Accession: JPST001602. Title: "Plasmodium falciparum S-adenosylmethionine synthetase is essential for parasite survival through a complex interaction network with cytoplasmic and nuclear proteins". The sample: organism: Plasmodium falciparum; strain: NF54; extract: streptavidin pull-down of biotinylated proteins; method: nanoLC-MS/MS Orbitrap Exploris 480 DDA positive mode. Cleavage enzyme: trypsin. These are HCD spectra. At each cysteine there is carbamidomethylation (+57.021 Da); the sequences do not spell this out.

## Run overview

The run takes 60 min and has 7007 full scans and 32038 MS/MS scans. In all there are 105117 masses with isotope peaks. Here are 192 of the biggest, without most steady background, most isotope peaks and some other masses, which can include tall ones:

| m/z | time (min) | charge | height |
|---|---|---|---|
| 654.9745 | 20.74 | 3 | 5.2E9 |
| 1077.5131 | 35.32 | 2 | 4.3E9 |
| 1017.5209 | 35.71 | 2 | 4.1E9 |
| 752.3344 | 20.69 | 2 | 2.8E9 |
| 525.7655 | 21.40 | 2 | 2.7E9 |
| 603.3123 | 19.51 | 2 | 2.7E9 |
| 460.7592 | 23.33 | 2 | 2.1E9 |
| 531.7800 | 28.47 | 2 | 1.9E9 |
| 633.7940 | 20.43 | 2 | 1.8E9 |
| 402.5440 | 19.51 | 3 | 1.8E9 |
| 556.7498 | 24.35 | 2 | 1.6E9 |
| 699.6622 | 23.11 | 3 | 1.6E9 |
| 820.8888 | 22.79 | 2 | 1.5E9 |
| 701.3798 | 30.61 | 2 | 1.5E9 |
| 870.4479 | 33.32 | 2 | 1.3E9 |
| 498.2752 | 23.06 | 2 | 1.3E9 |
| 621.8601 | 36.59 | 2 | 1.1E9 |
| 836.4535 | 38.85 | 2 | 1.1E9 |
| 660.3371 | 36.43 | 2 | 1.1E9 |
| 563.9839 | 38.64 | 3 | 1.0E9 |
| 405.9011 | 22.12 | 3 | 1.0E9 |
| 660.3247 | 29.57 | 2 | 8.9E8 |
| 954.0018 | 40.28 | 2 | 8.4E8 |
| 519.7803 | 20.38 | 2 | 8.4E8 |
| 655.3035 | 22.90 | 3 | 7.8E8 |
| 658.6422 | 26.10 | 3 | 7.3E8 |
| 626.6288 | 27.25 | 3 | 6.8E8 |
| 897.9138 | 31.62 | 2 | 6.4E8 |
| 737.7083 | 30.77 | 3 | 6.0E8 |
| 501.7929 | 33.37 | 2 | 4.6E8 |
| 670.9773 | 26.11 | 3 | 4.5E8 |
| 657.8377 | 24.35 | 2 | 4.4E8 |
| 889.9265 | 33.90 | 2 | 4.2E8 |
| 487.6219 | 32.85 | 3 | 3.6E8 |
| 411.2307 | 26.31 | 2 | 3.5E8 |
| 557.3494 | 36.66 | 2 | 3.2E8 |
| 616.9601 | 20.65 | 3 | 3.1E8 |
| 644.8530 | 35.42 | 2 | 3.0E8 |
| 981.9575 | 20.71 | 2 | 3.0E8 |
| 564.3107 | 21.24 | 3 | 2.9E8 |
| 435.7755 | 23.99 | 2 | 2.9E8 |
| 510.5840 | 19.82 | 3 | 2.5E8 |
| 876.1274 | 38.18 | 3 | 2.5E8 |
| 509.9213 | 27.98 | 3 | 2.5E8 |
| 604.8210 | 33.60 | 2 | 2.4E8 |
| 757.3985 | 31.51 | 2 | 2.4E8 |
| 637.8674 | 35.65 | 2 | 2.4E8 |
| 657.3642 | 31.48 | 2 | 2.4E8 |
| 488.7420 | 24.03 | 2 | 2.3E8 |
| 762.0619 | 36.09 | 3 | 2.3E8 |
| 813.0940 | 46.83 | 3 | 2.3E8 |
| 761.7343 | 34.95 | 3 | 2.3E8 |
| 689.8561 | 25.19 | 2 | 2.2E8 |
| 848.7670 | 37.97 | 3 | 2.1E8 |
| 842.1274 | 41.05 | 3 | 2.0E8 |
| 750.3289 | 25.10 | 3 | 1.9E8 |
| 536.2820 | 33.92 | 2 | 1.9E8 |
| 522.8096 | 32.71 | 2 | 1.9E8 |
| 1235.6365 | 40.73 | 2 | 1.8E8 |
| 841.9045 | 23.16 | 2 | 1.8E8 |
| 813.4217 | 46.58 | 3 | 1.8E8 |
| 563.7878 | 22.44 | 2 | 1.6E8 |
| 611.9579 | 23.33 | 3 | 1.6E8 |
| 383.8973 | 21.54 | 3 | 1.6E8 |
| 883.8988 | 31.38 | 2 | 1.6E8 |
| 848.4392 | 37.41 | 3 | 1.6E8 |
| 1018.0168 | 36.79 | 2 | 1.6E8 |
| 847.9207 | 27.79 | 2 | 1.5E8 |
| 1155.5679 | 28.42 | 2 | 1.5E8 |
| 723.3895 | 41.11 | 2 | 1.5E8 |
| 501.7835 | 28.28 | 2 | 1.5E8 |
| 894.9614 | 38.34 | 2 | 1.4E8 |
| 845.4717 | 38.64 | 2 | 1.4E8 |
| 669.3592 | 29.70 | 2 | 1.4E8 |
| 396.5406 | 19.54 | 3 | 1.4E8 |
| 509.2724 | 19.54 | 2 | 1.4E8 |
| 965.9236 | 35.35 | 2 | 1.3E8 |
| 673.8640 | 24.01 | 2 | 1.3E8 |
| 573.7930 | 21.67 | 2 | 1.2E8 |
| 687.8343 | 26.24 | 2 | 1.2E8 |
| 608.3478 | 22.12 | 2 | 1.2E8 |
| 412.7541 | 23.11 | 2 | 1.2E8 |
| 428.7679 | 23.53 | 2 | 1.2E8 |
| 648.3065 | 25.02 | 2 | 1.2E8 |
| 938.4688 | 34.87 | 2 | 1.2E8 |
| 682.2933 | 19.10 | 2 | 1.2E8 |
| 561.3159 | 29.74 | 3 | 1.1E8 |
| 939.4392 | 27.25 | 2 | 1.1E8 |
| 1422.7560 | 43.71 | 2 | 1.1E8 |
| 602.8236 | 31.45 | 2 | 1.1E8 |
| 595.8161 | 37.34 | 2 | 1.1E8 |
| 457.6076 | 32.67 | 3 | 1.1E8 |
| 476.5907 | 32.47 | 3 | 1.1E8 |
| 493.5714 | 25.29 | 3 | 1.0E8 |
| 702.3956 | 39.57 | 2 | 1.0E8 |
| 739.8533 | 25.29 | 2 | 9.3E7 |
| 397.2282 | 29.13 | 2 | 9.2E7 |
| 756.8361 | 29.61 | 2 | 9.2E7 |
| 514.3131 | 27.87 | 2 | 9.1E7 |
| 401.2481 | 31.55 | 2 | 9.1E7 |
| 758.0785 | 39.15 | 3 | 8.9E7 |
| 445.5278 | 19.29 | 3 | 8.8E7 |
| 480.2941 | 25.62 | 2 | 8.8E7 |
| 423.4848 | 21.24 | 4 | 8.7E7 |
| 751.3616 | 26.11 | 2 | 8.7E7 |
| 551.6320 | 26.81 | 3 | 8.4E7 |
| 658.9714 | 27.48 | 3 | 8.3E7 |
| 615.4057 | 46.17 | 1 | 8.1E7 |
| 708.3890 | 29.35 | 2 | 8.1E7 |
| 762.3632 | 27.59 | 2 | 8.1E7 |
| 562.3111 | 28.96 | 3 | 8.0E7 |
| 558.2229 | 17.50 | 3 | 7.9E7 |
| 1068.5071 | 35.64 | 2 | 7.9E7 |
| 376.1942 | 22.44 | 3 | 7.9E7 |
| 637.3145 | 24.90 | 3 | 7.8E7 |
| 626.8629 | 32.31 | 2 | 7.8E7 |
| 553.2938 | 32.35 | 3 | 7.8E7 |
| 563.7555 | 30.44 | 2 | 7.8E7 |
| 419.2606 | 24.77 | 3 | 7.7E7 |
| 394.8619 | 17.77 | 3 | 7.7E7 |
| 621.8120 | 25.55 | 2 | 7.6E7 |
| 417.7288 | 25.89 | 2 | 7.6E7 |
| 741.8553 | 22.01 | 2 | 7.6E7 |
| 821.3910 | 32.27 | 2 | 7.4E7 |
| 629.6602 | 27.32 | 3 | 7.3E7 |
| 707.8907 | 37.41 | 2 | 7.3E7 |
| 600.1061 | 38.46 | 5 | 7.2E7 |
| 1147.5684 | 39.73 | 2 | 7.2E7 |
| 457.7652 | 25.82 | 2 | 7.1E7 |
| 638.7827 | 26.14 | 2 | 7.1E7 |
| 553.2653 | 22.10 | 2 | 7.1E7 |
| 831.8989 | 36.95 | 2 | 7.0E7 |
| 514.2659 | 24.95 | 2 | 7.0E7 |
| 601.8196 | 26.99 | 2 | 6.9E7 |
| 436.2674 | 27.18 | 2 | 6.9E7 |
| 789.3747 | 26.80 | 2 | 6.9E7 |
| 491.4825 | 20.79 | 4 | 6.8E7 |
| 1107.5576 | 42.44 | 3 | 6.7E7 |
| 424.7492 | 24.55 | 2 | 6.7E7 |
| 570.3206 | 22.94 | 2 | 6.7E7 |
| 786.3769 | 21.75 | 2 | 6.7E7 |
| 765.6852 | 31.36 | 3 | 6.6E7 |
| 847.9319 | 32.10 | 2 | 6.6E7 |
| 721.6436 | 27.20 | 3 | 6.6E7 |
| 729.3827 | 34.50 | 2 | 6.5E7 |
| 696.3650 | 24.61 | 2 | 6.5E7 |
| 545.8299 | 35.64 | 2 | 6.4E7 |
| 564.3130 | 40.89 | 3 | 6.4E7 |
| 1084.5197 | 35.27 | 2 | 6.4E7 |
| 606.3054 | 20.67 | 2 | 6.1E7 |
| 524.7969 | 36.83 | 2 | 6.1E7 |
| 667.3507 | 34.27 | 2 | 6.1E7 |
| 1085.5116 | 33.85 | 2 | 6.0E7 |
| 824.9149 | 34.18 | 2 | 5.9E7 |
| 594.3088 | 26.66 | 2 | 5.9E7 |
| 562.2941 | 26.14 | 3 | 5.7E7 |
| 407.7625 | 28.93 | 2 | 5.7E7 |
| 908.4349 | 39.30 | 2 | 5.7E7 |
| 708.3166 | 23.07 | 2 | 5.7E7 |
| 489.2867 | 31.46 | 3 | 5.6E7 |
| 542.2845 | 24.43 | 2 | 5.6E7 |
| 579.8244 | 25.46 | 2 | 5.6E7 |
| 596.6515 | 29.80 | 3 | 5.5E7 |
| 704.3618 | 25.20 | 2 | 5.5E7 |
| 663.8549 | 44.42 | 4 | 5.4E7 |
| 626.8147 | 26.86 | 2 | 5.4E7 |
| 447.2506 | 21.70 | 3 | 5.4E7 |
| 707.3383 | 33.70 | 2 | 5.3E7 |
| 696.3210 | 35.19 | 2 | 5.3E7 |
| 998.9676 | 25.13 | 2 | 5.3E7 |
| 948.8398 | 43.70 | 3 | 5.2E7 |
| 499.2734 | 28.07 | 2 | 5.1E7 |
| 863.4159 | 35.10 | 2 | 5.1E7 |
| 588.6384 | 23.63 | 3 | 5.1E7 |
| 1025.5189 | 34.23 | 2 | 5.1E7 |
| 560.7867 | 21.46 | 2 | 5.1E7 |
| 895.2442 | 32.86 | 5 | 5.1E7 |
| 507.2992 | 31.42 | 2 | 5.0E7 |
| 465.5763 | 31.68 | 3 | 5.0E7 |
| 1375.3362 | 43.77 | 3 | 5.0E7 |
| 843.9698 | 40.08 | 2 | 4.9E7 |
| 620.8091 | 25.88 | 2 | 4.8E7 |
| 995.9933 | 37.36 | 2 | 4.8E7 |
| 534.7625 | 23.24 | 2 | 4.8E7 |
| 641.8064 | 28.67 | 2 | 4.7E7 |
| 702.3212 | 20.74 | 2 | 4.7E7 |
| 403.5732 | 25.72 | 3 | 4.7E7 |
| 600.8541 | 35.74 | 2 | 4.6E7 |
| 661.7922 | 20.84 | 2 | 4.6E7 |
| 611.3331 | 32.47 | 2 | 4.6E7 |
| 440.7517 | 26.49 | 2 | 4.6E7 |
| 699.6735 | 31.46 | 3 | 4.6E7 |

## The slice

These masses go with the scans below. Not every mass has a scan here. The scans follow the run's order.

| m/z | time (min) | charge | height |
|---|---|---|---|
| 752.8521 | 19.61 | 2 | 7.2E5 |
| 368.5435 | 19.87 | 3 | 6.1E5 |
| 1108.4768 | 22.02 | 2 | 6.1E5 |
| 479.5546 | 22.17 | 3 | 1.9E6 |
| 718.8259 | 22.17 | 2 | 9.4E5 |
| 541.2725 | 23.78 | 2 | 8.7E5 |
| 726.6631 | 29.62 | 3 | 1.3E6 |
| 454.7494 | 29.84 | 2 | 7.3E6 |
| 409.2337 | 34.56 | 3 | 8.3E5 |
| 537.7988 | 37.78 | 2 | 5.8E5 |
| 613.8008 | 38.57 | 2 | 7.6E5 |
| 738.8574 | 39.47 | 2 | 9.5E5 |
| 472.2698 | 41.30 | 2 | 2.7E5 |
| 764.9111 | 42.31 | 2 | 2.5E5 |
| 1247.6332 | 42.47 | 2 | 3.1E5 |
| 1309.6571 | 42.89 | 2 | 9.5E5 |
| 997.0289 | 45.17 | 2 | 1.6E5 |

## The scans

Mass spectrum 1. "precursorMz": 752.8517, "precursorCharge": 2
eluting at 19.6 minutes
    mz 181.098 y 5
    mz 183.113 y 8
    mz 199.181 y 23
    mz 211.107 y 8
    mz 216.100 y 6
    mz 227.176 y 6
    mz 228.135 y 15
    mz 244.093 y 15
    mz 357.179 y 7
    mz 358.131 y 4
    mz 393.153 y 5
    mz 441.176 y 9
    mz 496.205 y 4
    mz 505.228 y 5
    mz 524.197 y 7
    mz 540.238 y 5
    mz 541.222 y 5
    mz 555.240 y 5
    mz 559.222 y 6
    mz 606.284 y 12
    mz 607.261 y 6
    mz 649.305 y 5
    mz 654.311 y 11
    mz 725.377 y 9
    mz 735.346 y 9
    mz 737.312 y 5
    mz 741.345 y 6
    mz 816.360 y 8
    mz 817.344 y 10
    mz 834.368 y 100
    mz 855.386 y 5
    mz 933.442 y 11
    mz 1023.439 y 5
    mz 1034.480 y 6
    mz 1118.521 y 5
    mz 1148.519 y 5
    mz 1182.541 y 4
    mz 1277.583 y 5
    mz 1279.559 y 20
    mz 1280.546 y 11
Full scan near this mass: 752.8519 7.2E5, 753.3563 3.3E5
Matched peaks: 505.228 (y(4)) | 606.284 (y(5) +T) | 737.312 (y(6) +M) | 834.368 (y(7) +P) | 933.442 (y(8) +V) | 1034.480 (y(9) +T) | 1148.519 (y(10) +N) | 1277.583 (y(11) +E) | 228.135 (b(2) +IN) | 357.179 (b(3) +E) | 816.360 (y(7)-H2O) | 817.344 (y(7)-NH3) | 211.107 (b(2)-NH3) | 555.240 (b(5)-NH3) | 654.311 (b(6)-NH3) | 216.100 (internal-NT) | 244.093 (internal-NE) | 559.222 (internal-PMTND)
Match: INENTVPMTNDEK (confident)

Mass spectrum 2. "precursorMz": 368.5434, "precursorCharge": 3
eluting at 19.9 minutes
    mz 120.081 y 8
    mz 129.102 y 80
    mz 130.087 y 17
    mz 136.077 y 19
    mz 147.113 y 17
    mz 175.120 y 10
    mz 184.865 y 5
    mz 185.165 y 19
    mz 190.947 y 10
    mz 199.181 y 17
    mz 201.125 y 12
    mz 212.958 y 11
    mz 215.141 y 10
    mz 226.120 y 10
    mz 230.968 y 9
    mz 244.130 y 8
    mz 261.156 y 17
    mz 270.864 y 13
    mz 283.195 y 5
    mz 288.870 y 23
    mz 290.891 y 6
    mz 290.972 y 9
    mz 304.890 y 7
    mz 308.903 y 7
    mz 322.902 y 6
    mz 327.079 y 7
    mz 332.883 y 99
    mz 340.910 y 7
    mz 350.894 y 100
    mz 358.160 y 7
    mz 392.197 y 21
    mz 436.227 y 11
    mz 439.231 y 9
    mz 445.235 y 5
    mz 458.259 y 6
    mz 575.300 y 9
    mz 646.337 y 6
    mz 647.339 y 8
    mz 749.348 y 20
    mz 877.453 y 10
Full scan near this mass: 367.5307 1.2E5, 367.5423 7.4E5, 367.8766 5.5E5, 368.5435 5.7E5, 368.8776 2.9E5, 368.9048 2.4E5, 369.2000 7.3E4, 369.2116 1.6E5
Matched peaks: 147.113 (y(1) +K) | 261.156 (y(2) +N) | 392.197 (y(3) +M) | 749.348 (y(6) +DEI) | 877.453 (y(7) +K) | 439.231 (y(7) 2+) | 129.102 (y(1)-H2O) | 130.087 (y(1)-NH3) | 244.130 (y(2)-NH3) | 199.181 (a(2))
Match: LIKDEIMNK (fairly confident)

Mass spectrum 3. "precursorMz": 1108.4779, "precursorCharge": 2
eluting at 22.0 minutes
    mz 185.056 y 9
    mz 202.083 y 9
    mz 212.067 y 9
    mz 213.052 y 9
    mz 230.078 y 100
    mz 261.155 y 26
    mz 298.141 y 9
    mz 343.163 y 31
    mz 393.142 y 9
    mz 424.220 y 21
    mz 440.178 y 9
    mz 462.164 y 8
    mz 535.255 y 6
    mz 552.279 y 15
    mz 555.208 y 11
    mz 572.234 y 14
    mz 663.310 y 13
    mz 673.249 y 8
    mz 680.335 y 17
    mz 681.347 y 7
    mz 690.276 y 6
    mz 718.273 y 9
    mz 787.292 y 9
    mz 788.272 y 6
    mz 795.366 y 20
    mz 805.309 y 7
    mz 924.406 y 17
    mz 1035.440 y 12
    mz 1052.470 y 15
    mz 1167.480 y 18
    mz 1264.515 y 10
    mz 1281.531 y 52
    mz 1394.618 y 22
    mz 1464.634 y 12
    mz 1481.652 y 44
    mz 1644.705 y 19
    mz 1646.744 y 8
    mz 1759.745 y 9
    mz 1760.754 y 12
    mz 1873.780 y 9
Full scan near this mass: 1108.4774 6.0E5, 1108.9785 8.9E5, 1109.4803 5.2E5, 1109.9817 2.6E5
Matched peaks: 261.155 (y(2) +NK) | 424.220 (y(3) +Y) | 552.279 (y(4) +Q) | 680.335 (y(5) +Q) | 795.366 (y(6) +D) | 924.406 (y(7) +E) | 1052.470 (y(8) +Q) | 1167.480 (y(9) +D) | 1281.531 (y(10) +N) | 1394.618 (y(11) +L) | 1481.652 (y(12) +S) | 1644.705 (y(13) +Y) | 1759.745 (y(14) +D) | 1873.780 (y(15) +N) | 230.078 (b(2) +DN) | 343.163 (b(3) +I) | 572.234 (b(5) +ND) | 535.255 (y(4)-NH3) | 663.310 (y(5)-NH3) | 1035.440 (y(8)-NH3) | 1264.515 (y(10)-NH3) | 1464.634 (y(12)-NH3) | 212.067 (b(2)-H2O) | 213.052 (b(2)-NH3) | 440.178 (b(4)-NH3) | 555.208 (b(5)-NH3) | 718.273 (b(6)-NH3) | 805.309 (b(7)-NH3) | 202.083 (a(2)) | 393.142 (internal-NDY) | 1760.754 (y(14) iso1)
Match: DNINDYSLNDQEDQQYNK (confident)

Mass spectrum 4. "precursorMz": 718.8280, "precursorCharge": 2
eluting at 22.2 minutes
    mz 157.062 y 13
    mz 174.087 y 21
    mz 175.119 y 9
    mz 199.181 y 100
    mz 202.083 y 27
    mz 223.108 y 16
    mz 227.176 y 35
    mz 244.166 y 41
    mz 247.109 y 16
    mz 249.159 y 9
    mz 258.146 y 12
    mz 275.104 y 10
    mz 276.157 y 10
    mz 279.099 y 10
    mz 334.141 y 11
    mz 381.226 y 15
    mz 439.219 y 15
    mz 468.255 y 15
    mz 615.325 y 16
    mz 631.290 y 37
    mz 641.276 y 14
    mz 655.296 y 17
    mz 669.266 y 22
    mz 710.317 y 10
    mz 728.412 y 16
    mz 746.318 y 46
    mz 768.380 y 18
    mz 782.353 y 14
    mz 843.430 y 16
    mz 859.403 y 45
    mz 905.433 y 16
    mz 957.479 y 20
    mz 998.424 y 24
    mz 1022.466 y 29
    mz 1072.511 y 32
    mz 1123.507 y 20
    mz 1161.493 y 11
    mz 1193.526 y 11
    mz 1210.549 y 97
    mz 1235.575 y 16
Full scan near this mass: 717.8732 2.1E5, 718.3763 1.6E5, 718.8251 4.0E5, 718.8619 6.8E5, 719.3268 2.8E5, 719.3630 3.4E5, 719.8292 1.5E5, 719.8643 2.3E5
Matched peaks: 244.166 (y(2) +PK) | 381.226 (y(3) +H) | 468.255 (y(4) +S) | 615.325 (y(5) +F) | 728.412 (y(6) +L) | 843.430 (y(7) +D) | 957.479 (y(8) +N) | 1072.511 (y(9) +D) | 1235.575 (y(10) +Y) | 202.083 (b(2) +NS) | 174.087 (a(2)) | 710.317 (precursor-NH3 2+)
Match: NSYDNDLFSHPK (fairly confident)
Another precursor seems to contribute: (-17.03)-QYEQHLTDYEK (2+), giving 275.104 (b(2)) | 276.157 (y(2)) | 439.219 (y(3)) | 655.296 (y(5)) | 669.266 (b(5)) | 768.380 (y(6)) | 782.353 (b(6)) | 905.433 (y(7)) | 998.424 (b(8)) | 1161.493 (b(9))

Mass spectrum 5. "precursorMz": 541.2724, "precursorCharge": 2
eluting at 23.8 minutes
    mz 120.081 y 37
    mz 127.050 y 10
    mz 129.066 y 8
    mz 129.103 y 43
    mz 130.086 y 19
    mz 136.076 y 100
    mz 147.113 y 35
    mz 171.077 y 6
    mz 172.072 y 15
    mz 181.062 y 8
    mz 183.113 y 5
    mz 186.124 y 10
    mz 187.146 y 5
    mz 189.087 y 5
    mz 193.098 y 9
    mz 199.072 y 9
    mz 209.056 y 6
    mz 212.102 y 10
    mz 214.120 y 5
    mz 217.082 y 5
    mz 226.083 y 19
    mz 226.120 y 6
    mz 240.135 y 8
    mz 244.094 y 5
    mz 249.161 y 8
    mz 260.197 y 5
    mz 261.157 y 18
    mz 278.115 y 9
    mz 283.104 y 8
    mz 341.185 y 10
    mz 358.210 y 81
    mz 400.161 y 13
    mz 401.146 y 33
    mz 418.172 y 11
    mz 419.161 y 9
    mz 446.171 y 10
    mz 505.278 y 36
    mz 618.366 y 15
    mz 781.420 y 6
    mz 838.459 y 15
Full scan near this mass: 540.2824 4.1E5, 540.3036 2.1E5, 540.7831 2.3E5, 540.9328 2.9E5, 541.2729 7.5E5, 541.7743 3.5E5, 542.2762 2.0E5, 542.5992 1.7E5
Matched peaks: 147.113 (y(1) +K) | 261.157 (y(2) +N) | 358.210 (y(3) +P) | 505.278 (y(4) +F) | 618.366 (y(5) +I) | 781.420 (y(6) +Y) | 838.459 (y(7) +G) | 244.094 (b(2) +EN) | 129.103 (y(1)-H2O) | 130.086 (y(1)-NH3) | 341.185 (y(3)-NH3) | 226.083 (b(2)-H2O) | 283.104 (b(3)-H2O) | 446.171 (b(4)-H2O) | 172.072 (internal-NG) | 212.102 (internal-PN) | 120.081 (immonium F) | 136.076 (immonium Y)
Match: ENGYIFPNK (confident)

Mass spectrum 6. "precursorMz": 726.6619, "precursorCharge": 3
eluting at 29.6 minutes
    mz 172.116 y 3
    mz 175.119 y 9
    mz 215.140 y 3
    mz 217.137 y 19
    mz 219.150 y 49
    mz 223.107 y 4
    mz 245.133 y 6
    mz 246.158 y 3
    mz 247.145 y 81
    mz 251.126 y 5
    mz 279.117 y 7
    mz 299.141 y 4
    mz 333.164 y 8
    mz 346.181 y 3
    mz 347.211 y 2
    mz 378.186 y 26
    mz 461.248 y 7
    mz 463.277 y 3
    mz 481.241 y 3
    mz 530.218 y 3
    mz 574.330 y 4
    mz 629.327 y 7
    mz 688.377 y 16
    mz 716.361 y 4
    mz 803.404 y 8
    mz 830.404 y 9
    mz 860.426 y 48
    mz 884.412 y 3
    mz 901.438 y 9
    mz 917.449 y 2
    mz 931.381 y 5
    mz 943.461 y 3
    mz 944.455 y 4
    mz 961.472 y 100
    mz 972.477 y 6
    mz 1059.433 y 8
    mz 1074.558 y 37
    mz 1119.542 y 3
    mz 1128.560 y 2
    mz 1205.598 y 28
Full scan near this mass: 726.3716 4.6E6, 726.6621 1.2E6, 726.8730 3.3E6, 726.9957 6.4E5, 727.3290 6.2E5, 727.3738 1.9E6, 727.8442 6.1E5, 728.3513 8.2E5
Matched peaks: 175.119 (y(1) +R) | 629.327 (y(5)) | 716.361 (y(6) +S) | 830.404 (y(7) +N) | 901.438 (y(8) +A) | 972.477 (y(9) +A) | 1119.542 (y(10) +F) | 931.381 (b(8)) | 1059.433 (b(9) +Q) | 530.218 (b(9) 2+) | 884.412 (y(8)-NH3)
Match: NENHFSMAQFAANSPIEDR (fairly confident)

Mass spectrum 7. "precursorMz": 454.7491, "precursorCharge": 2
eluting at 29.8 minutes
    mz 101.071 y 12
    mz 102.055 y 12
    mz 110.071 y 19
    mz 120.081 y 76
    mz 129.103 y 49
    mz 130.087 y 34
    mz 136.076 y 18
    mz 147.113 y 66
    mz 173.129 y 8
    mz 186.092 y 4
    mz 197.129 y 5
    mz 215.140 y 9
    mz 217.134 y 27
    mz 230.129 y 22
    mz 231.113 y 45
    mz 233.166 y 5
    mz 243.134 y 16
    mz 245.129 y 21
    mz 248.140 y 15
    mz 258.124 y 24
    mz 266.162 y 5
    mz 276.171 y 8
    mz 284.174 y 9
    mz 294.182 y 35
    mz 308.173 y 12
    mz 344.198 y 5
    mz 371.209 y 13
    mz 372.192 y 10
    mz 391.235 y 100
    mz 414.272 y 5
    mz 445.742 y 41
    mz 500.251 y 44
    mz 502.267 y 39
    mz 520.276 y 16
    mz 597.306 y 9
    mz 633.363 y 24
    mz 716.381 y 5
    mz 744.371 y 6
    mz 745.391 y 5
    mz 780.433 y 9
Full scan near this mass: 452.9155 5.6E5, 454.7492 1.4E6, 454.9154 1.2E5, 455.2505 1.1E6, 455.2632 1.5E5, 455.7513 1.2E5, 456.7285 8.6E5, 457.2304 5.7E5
Matched peaks: 147.113 (y(1) +K) | 294.182 (y(2) +F) | 391.235 (y(3) +P) | 520.276 (y(4) +E) | 633.363 (y(5) +L) | 780.433 (y(6) +F) | 129.103 (y(1)-H2O) | 130.087 (y(1)-NH3) | 276.171 (y(2)-H2O) | 502.267 (y(4)-H2O) | 258.124 (b(2)-H2O) | 371.209 (b(3)-H2O) | 372.192 (b(3)-NH3) | 500.251 (b(4)-H2O) | 597.306 (b(5)-H2O) | 744.371 (b(6)-H2O) | 101.071 (a(1)) | 248.140 (a(2)) | 445.742 (precursor-H2O 2+) | 215.140 (internal-LE-CO) | 217.134 (internal-PF-CO) | 243.134 (internal-LE) | 245.129 (internal-PF) | 102.055 (immonium E) | 120.081 (immonium F)
Match: QFLEPFK (confident)

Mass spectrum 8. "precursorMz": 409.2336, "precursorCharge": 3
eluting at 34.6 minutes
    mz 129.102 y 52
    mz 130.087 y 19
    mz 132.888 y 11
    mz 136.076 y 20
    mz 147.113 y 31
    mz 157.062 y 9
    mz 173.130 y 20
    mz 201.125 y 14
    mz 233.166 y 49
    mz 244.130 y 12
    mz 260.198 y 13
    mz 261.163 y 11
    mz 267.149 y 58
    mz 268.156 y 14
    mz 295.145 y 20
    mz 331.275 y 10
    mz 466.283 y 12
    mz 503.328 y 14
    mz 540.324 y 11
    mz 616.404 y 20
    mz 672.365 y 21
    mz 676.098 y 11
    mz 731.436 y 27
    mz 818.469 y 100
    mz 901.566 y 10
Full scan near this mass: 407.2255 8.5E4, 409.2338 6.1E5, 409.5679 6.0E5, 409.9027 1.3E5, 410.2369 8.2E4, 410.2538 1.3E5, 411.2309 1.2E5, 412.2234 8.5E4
Matched peaks: 147.113 (y(1) +K) | 260.198 (y(2) +L) | 503.328 (y(4) +DK) | 616.404 (y(5) +L) | 731.436 (y(6) +D) | 818.469 (y(7) +S) | 466.283 (y(8) 2+ +L) | 295.145 (b(2) +FF) | 129.102 (y(1)-H2O) | 130.087 (y(1)-NH3) | 267.149 (a(2)) | 173.130 (internal-LS-CO) | 201.125 (internal-LS) | 233.166 (internal-FL-CO) | 244.130 (internal-DK) | 261.163 (internal-FL)
Match: FFLSDLDKLK (confident)

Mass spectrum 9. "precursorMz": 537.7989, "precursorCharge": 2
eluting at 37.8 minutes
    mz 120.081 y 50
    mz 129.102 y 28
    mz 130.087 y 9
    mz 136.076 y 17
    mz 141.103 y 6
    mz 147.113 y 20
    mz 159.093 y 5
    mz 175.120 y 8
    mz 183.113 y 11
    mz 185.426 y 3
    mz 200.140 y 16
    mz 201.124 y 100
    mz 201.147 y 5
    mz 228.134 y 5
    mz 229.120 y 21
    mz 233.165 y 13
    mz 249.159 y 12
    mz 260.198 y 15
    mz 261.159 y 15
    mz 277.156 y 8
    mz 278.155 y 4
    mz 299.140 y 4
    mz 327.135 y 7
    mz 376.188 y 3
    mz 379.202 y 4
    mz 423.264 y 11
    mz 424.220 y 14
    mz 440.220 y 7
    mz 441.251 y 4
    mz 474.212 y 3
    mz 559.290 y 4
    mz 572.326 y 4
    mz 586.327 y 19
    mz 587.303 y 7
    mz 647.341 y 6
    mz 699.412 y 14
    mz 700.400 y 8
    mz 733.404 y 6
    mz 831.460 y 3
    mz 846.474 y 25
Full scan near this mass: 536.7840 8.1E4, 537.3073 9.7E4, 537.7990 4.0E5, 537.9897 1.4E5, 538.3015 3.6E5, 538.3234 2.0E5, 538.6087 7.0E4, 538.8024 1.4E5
Matched peaks: 147.113 (y(1) +K) | 260.198 (y(2) +I) | 423.264 (y(3) +Y) | 586.327 (y(4) +Y) | 699.412 (y(5) +I) | 846.474 (y(6) +F) | 229.120 (b(2) +DL) | 376.188 (b(3) +F) | 129.102 (y(1)-H2O) | 130.087 (y(1)-NH3) | 201.124 (a(2)) | 233.165 (internal-LF-CO) | 249.159 (internal-IY-CO) | 261.159 (internal-LF) | 277.156 (internal-IY) | 299.140 (internal-YY-CO) | 327.135 (internal-YY) | 440.220 (internal-IYY) | 120.081 (immonium F) | 136.076 (immonium Y)
Match: DLFIYYIK (confident)

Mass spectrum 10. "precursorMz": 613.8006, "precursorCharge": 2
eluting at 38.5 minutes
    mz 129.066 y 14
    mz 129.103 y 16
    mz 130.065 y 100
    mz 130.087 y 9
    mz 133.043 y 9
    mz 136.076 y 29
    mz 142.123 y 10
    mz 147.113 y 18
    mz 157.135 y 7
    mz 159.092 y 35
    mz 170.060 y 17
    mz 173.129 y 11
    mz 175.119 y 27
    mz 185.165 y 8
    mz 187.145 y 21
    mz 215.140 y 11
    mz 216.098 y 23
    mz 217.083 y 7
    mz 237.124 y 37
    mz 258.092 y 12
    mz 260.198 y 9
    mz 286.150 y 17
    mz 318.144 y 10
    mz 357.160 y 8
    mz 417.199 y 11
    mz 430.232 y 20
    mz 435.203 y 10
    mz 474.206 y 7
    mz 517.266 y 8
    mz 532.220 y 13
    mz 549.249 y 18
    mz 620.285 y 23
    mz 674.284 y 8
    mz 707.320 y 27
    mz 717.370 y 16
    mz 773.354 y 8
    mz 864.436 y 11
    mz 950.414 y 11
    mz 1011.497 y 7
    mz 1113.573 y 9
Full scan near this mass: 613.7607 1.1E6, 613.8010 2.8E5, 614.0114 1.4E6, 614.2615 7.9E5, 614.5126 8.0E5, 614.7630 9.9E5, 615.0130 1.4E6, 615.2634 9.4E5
Matched peaks: 147.113 (y(1) +K) | 260.198 (y(2) +L) | 717.370 (y(5) +YYM) | 864.436 (y(6) +F) | 1011.497 (y(7) +F) | 216.098 (b(2) +TN) | 129.103 (y(1)-H2O) | 130.087 (y(1)-NH3) | 136.076 (immonium Y)
Match: TNFFYYMLK (confident)

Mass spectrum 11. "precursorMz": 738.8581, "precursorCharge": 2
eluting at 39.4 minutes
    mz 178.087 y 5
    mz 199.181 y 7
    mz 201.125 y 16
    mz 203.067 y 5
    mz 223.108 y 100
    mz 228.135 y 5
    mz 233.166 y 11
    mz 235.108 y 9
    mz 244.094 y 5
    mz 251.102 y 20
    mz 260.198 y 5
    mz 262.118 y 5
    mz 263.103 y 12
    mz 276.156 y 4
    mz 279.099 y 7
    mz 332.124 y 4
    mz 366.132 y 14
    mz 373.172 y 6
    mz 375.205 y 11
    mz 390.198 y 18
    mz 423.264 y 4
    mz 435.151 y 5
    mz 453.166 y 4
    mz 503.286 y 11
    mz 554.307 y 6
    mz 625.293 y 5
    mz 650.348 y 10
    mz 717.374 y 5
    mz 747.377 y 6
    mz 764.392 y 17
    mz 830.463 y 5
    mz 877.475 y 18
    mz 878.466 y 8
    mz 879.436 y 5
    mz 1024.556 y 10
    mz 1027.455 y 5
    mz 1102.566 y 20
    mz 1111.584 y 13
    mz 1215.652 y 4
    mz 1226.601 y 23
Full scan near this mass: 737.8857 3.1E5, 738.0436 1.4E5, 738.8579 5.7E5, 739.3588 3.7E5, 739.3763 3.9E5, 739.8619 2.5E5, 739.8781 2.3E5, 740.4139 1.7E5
Matched peaks: 276.156 (y(2) +EK) | 390.198 (y(3) +N) | 503.286 (y(4) +L) | 650.348 (y(5) +F) | 764.392 (y(6) +N) | 877.475 (y(7) +L) | 1024.556 (y(8) +F) | 1111.584 (y(9) +S) | 1226.601 (y(10) +D) | 251.102 (b(2) +SY) | 366.132 (b(3) +D) | 453.166 (b(4) +S) | 373.172 (y(3)-NH3) | 747.377 (y(6)-NH3) | 435.151 (b(4)-H2O) | 223.108 (a(2)) | 203.067 (internal-DS) | 228.135 (internal-LN) | 235.108 (internal-SF) | 244.094 (internal-NE) | 262.118 (internal-NF) | 279.099 (internal-YD) | 375.205 (internal-FLN)
Match: SYDSFLNFLNEK (confident)

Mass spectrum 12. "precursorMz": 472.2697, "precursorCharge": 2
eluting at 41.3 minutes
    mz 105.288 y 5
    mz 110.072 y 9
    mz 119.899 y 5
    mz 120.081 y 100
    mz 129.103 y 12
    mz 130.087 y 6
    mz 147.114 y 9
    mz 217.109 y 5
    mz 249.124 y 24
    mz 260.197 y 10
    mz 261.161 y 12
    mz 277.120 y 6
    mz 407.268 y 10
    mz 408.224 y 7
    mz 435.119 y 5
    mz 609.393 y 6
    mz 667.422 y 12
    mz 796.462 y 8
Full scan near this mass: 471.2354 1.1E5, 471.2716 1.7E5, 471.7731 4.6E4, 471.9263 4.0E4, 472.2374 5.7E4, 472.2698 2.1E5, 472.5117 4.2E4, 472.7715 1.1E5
Matched peaks: 147.114 (y(1) +K) | 260.197 (y(2) +L) | 407.268 (y(3) +F) | 667.422 (y(5) +FL) | 796.462 (y(6) +E) | 277.120 (b(2) +FE) | 129.103 (y(1)-H2O) | 130.087 (y(1)-NH3) | 249.124 (a(2)) | 261.161 (internal-FL) | 120.081 (immonium F)
Match: FEFLFLK (confident)

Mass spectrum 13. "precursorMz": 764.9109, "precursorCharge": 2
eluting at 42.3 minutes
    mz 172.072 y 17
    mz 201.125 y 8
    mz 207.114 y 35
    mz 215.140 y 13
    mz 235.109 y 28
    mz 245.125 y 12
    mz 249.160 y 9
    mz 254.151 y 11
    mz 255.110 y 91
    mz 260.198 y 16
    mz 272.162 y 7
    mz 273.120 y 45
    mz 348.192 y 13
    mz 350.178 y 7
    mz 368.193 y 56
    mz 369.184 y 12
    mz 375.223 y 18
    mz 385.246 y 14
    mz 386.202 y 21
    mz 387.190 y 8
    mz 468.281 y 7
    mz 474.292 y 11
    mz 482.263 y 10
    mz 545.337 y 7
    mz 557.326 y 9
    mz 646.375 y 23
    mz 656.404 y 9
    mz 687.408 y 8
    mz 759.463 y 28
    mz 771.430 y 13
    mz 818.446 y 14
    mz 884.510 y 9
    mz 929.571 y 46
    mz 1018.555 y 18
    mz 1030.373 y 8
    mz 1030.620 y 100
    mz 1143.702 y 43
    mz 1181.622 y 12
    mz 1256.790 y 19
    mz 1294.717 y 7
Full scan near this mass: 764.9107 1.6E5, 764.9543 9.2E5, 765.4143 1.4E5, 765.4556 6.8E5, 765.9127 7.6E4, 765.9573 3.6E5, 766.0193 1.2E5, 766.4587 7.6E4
Matched peaks: 687.408 (y(6)) | 818.446 (y(7) +M) | 1018.555 (y(9) +SL) | 1181.622 (y(10) +Y) | 1294.717 (y(11) +L) | 235.109 (b(2) +SF) | 348.192 (b(3) +L) | 207.114 (a(2))
Match: SFLYSLMIDNVVK (fairly confident)
Another precursor seems to contribute: NGTLITGIITAVDIK (2+), giving 172.072 (b(2)) | 260.198 (y(2)) | 273.120 (b(3)) | 375.223 (y(3)) | 386.202 (b(4)) | 474.292 (y(4)) | 646.375 (y(6)) | 759.463 (y(7)) | 929.571 (y(9)) | 1030.620 (y(10)) | 1143.702 (y(11)) | 1256.790 (y(12))

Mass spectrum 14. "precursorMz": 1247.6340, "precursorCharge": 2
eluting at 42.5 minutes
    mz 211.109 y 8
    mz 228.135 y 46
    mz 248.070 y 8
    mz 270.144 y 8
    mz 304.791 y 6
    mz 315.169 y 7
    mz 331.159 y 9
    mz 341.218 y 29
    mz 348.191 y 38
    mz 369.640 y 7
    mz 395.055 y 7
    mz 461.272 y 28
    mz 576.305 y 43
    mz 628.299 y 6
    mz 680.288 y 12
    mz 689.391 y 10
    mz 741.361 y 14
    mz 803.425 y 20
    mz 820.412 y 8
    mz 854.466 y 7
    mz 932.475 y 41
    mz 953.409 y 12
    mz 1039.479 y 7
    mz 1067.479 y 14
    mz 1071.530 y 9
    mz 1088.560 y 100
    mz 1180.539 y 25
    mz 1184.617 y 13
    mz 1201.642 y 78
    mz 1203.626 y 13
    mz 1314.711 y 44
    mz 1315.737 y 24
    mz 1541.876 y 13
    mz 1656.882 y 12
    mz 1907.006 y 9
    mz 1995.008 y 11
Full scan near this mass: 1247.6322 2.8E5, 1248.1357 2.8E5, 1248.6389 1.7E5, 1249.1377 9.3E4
Matched peaks: 348.191 (y(3) +NSK) | 461.272 (y(4) +I) | 576.305 (y(5) +D) | 689.391 (y(6) +L) | 803.425 (y(7) +N) | 932.475 (y(8) +E) | 1088.560 (y(10) +GV) | 1201.642 (y(11) +I) | 1314.711 (y(12) +I) | 1541.876 (y(14) +NL) | 1656.882 (y(15) +D) | 1907.006 (y(17) +SY) | 228.135 (b(2) +IN) | 341.218 (b(3) +L) | 953.409 (b(8)) | 1180.539 (b(10) +NL) | 331.159 (y(3)-NH3) | 1071.530 (y(10)-NH3) | 1184.617 (y(11)-NH3) | 211.109 (b(2)-NH3) | 248.070 (internal-CS) | 315.169 (internal-INS)
Match: INLCSSYDNLIIGVENLDINSK (confident)

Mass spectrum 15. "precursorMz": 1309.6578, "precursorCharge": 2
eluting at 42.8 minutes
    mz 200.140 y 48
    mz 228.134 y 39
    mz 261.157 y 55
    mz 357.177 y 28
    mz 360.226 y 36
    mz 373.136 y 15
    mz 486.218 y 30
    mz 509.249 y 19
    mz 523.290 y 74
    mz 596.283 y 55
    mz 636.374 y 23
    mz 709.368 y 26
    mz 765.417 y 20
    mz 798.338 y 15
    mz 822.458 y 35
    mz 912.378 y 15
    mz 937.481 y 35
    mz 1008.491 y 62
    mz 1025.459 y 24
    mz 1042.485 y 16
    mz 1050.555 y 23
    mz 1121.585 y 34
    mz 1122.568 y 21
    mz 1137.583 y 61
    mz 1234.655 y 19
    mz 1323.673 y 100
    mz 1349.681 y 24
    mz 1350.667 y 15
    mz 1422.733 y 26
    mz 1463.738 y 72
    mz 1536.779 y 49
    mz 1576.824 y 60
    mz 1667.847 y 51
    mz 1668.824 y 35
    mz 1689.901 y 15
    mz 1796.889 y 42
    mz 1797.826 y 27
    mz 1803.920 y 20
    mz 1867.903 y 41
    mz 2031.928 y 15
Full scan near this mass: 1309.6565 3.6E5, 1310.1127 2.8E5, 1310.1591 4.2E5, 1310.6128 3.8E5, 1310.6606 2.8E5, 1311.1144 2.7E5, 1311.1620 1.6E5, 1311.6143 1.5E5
Matched peaks: 261.157 (y(2) +NK) | 360.226 (y(3) +V) | 523.290 (y(4) +Y) | 636.374 (y(5) +I) | 765.417 (y(6) +E) | 1008.491 (y(8) +NE) | 1121.585 (y(9) +I) | 1234.655 (y(10) +I) | 1349.681 (y(11) +D) | 1463.738 (y(12) +N) | 1576.824 (y(13) +I) | 1689.901 (y(14) +I) | 1803.920 (y(15) +N) | 228.134 (b(2) +NI) | 357.177 (b(3) +E) | 486.218 (b(4) +E) | 1042.485 (b(9)) | 1122.568 (y(19)-H2O 2+) | 798.338 (b(7)-NH3) | 912.378 (b(8)-NH3) | 1025.459 (b(9)-NH3) | 200.140 (a(2)) | 373.136 (internal-EEN)
Match: NIEENNTNIINDIINEEIYVNK (confident)
Another precursor seems to contribute: LASDDSYAEMNVWSLDIISGYNR (2+), giving 509.249 (y(4)) | 596.283 (y(5)) | 709.368 (y(6)) | 1050.555 (y(9)) | 1137.583 (y(10)) | 1323.673 (y(11)) | 1422.733 (y(12)) | 1536.779 (y(13)) | 1867.903 (y(16))

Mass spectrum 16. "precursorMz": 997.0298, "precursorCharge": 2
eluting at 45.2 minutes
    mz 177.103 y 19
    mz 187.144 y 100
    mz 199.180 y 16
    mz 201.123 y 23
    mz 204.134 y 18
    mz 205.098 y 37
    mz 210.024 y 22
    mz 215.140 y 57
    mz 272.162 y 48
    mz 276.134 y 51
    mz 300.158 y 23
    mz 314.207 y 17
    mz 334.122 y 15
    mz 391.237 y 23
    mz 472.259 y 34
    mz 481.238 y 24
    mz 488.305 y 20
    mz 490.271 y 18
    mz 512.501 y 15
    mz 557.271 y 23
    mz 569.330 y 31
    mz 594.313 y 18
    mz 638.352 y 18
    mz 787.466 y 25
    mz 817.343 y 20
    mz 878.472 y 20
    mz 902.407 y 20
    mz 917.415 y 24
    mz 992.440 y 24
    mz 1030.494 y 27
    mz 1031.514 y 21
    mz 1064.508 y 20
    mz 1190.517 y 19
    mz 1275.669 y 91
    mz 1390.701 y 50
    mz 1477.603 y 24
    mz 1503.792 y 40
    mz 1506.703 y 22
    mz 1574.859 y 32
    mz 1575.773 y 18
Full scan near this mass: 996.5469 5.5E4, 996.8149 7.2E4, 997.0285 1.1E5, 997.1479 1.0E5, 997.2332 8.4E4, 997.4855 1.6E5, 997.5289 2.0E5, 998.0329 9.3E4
Matched peaks: 488.305 (y(4)) | 787.466 (y(6) +WI) | 1275.669 (y(10)) | 638.352 (y(10) 2+) | 1390.701 (y(11) +D) | 1503.792 (y(12) +L) | 215.140 (b(2) +TI) | 272.162 (b(3) +G) | 490.271 (b(5) +FA) | 472.259 (b(5)-H2O) | 187.144 (a(2)) | 177.103 (internal-GF-CO) | 205.098 (internal-GF) | 276.134 (internal-GFA) | 300.158 (internal-ALD)
Match: TIGFALDPNNYWIEIVK (fairly confident)

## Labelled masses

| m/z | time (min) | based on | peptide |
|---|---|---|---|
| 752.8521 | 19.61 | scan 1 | INENTVPMTNDEK |
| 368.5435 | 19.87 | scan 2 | LIKDEIMNK |
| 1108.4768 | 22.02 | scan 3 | DNINDYSLNDQEDQQYNK |
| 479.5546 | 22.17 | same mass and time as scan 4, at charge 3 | NSYDNDLFSHPK |
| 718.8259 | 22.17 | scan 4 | NSYDNDLFSHPK |
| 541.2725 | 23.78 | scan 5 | ENGYIFPNK |
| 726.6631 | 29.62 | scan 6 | NENHFSMAQFAANSPIEDR |
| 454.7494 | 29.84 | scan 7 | QFLEPFK |
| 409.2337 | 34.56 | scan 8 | FFLSDLDKLK |
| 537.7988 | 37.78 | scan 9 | DLFIYYIK |
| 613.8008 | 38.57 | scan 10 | TNFFYYMLK |
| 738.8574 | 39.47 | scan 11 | SYDSFLNFLNEK |
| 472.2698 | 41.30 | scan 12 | FEFLFLK |
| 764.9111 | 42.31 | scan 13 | SFLYSLMIDNVVK |
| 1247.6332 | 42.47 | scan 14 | INLCSSYDNLIIGVENLDINSK |
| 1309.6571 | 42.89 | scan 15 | NIEENNTNIINDIINEEIYVNK |
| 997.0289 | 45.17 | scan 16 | TIGFALDPNNYWIEIVK |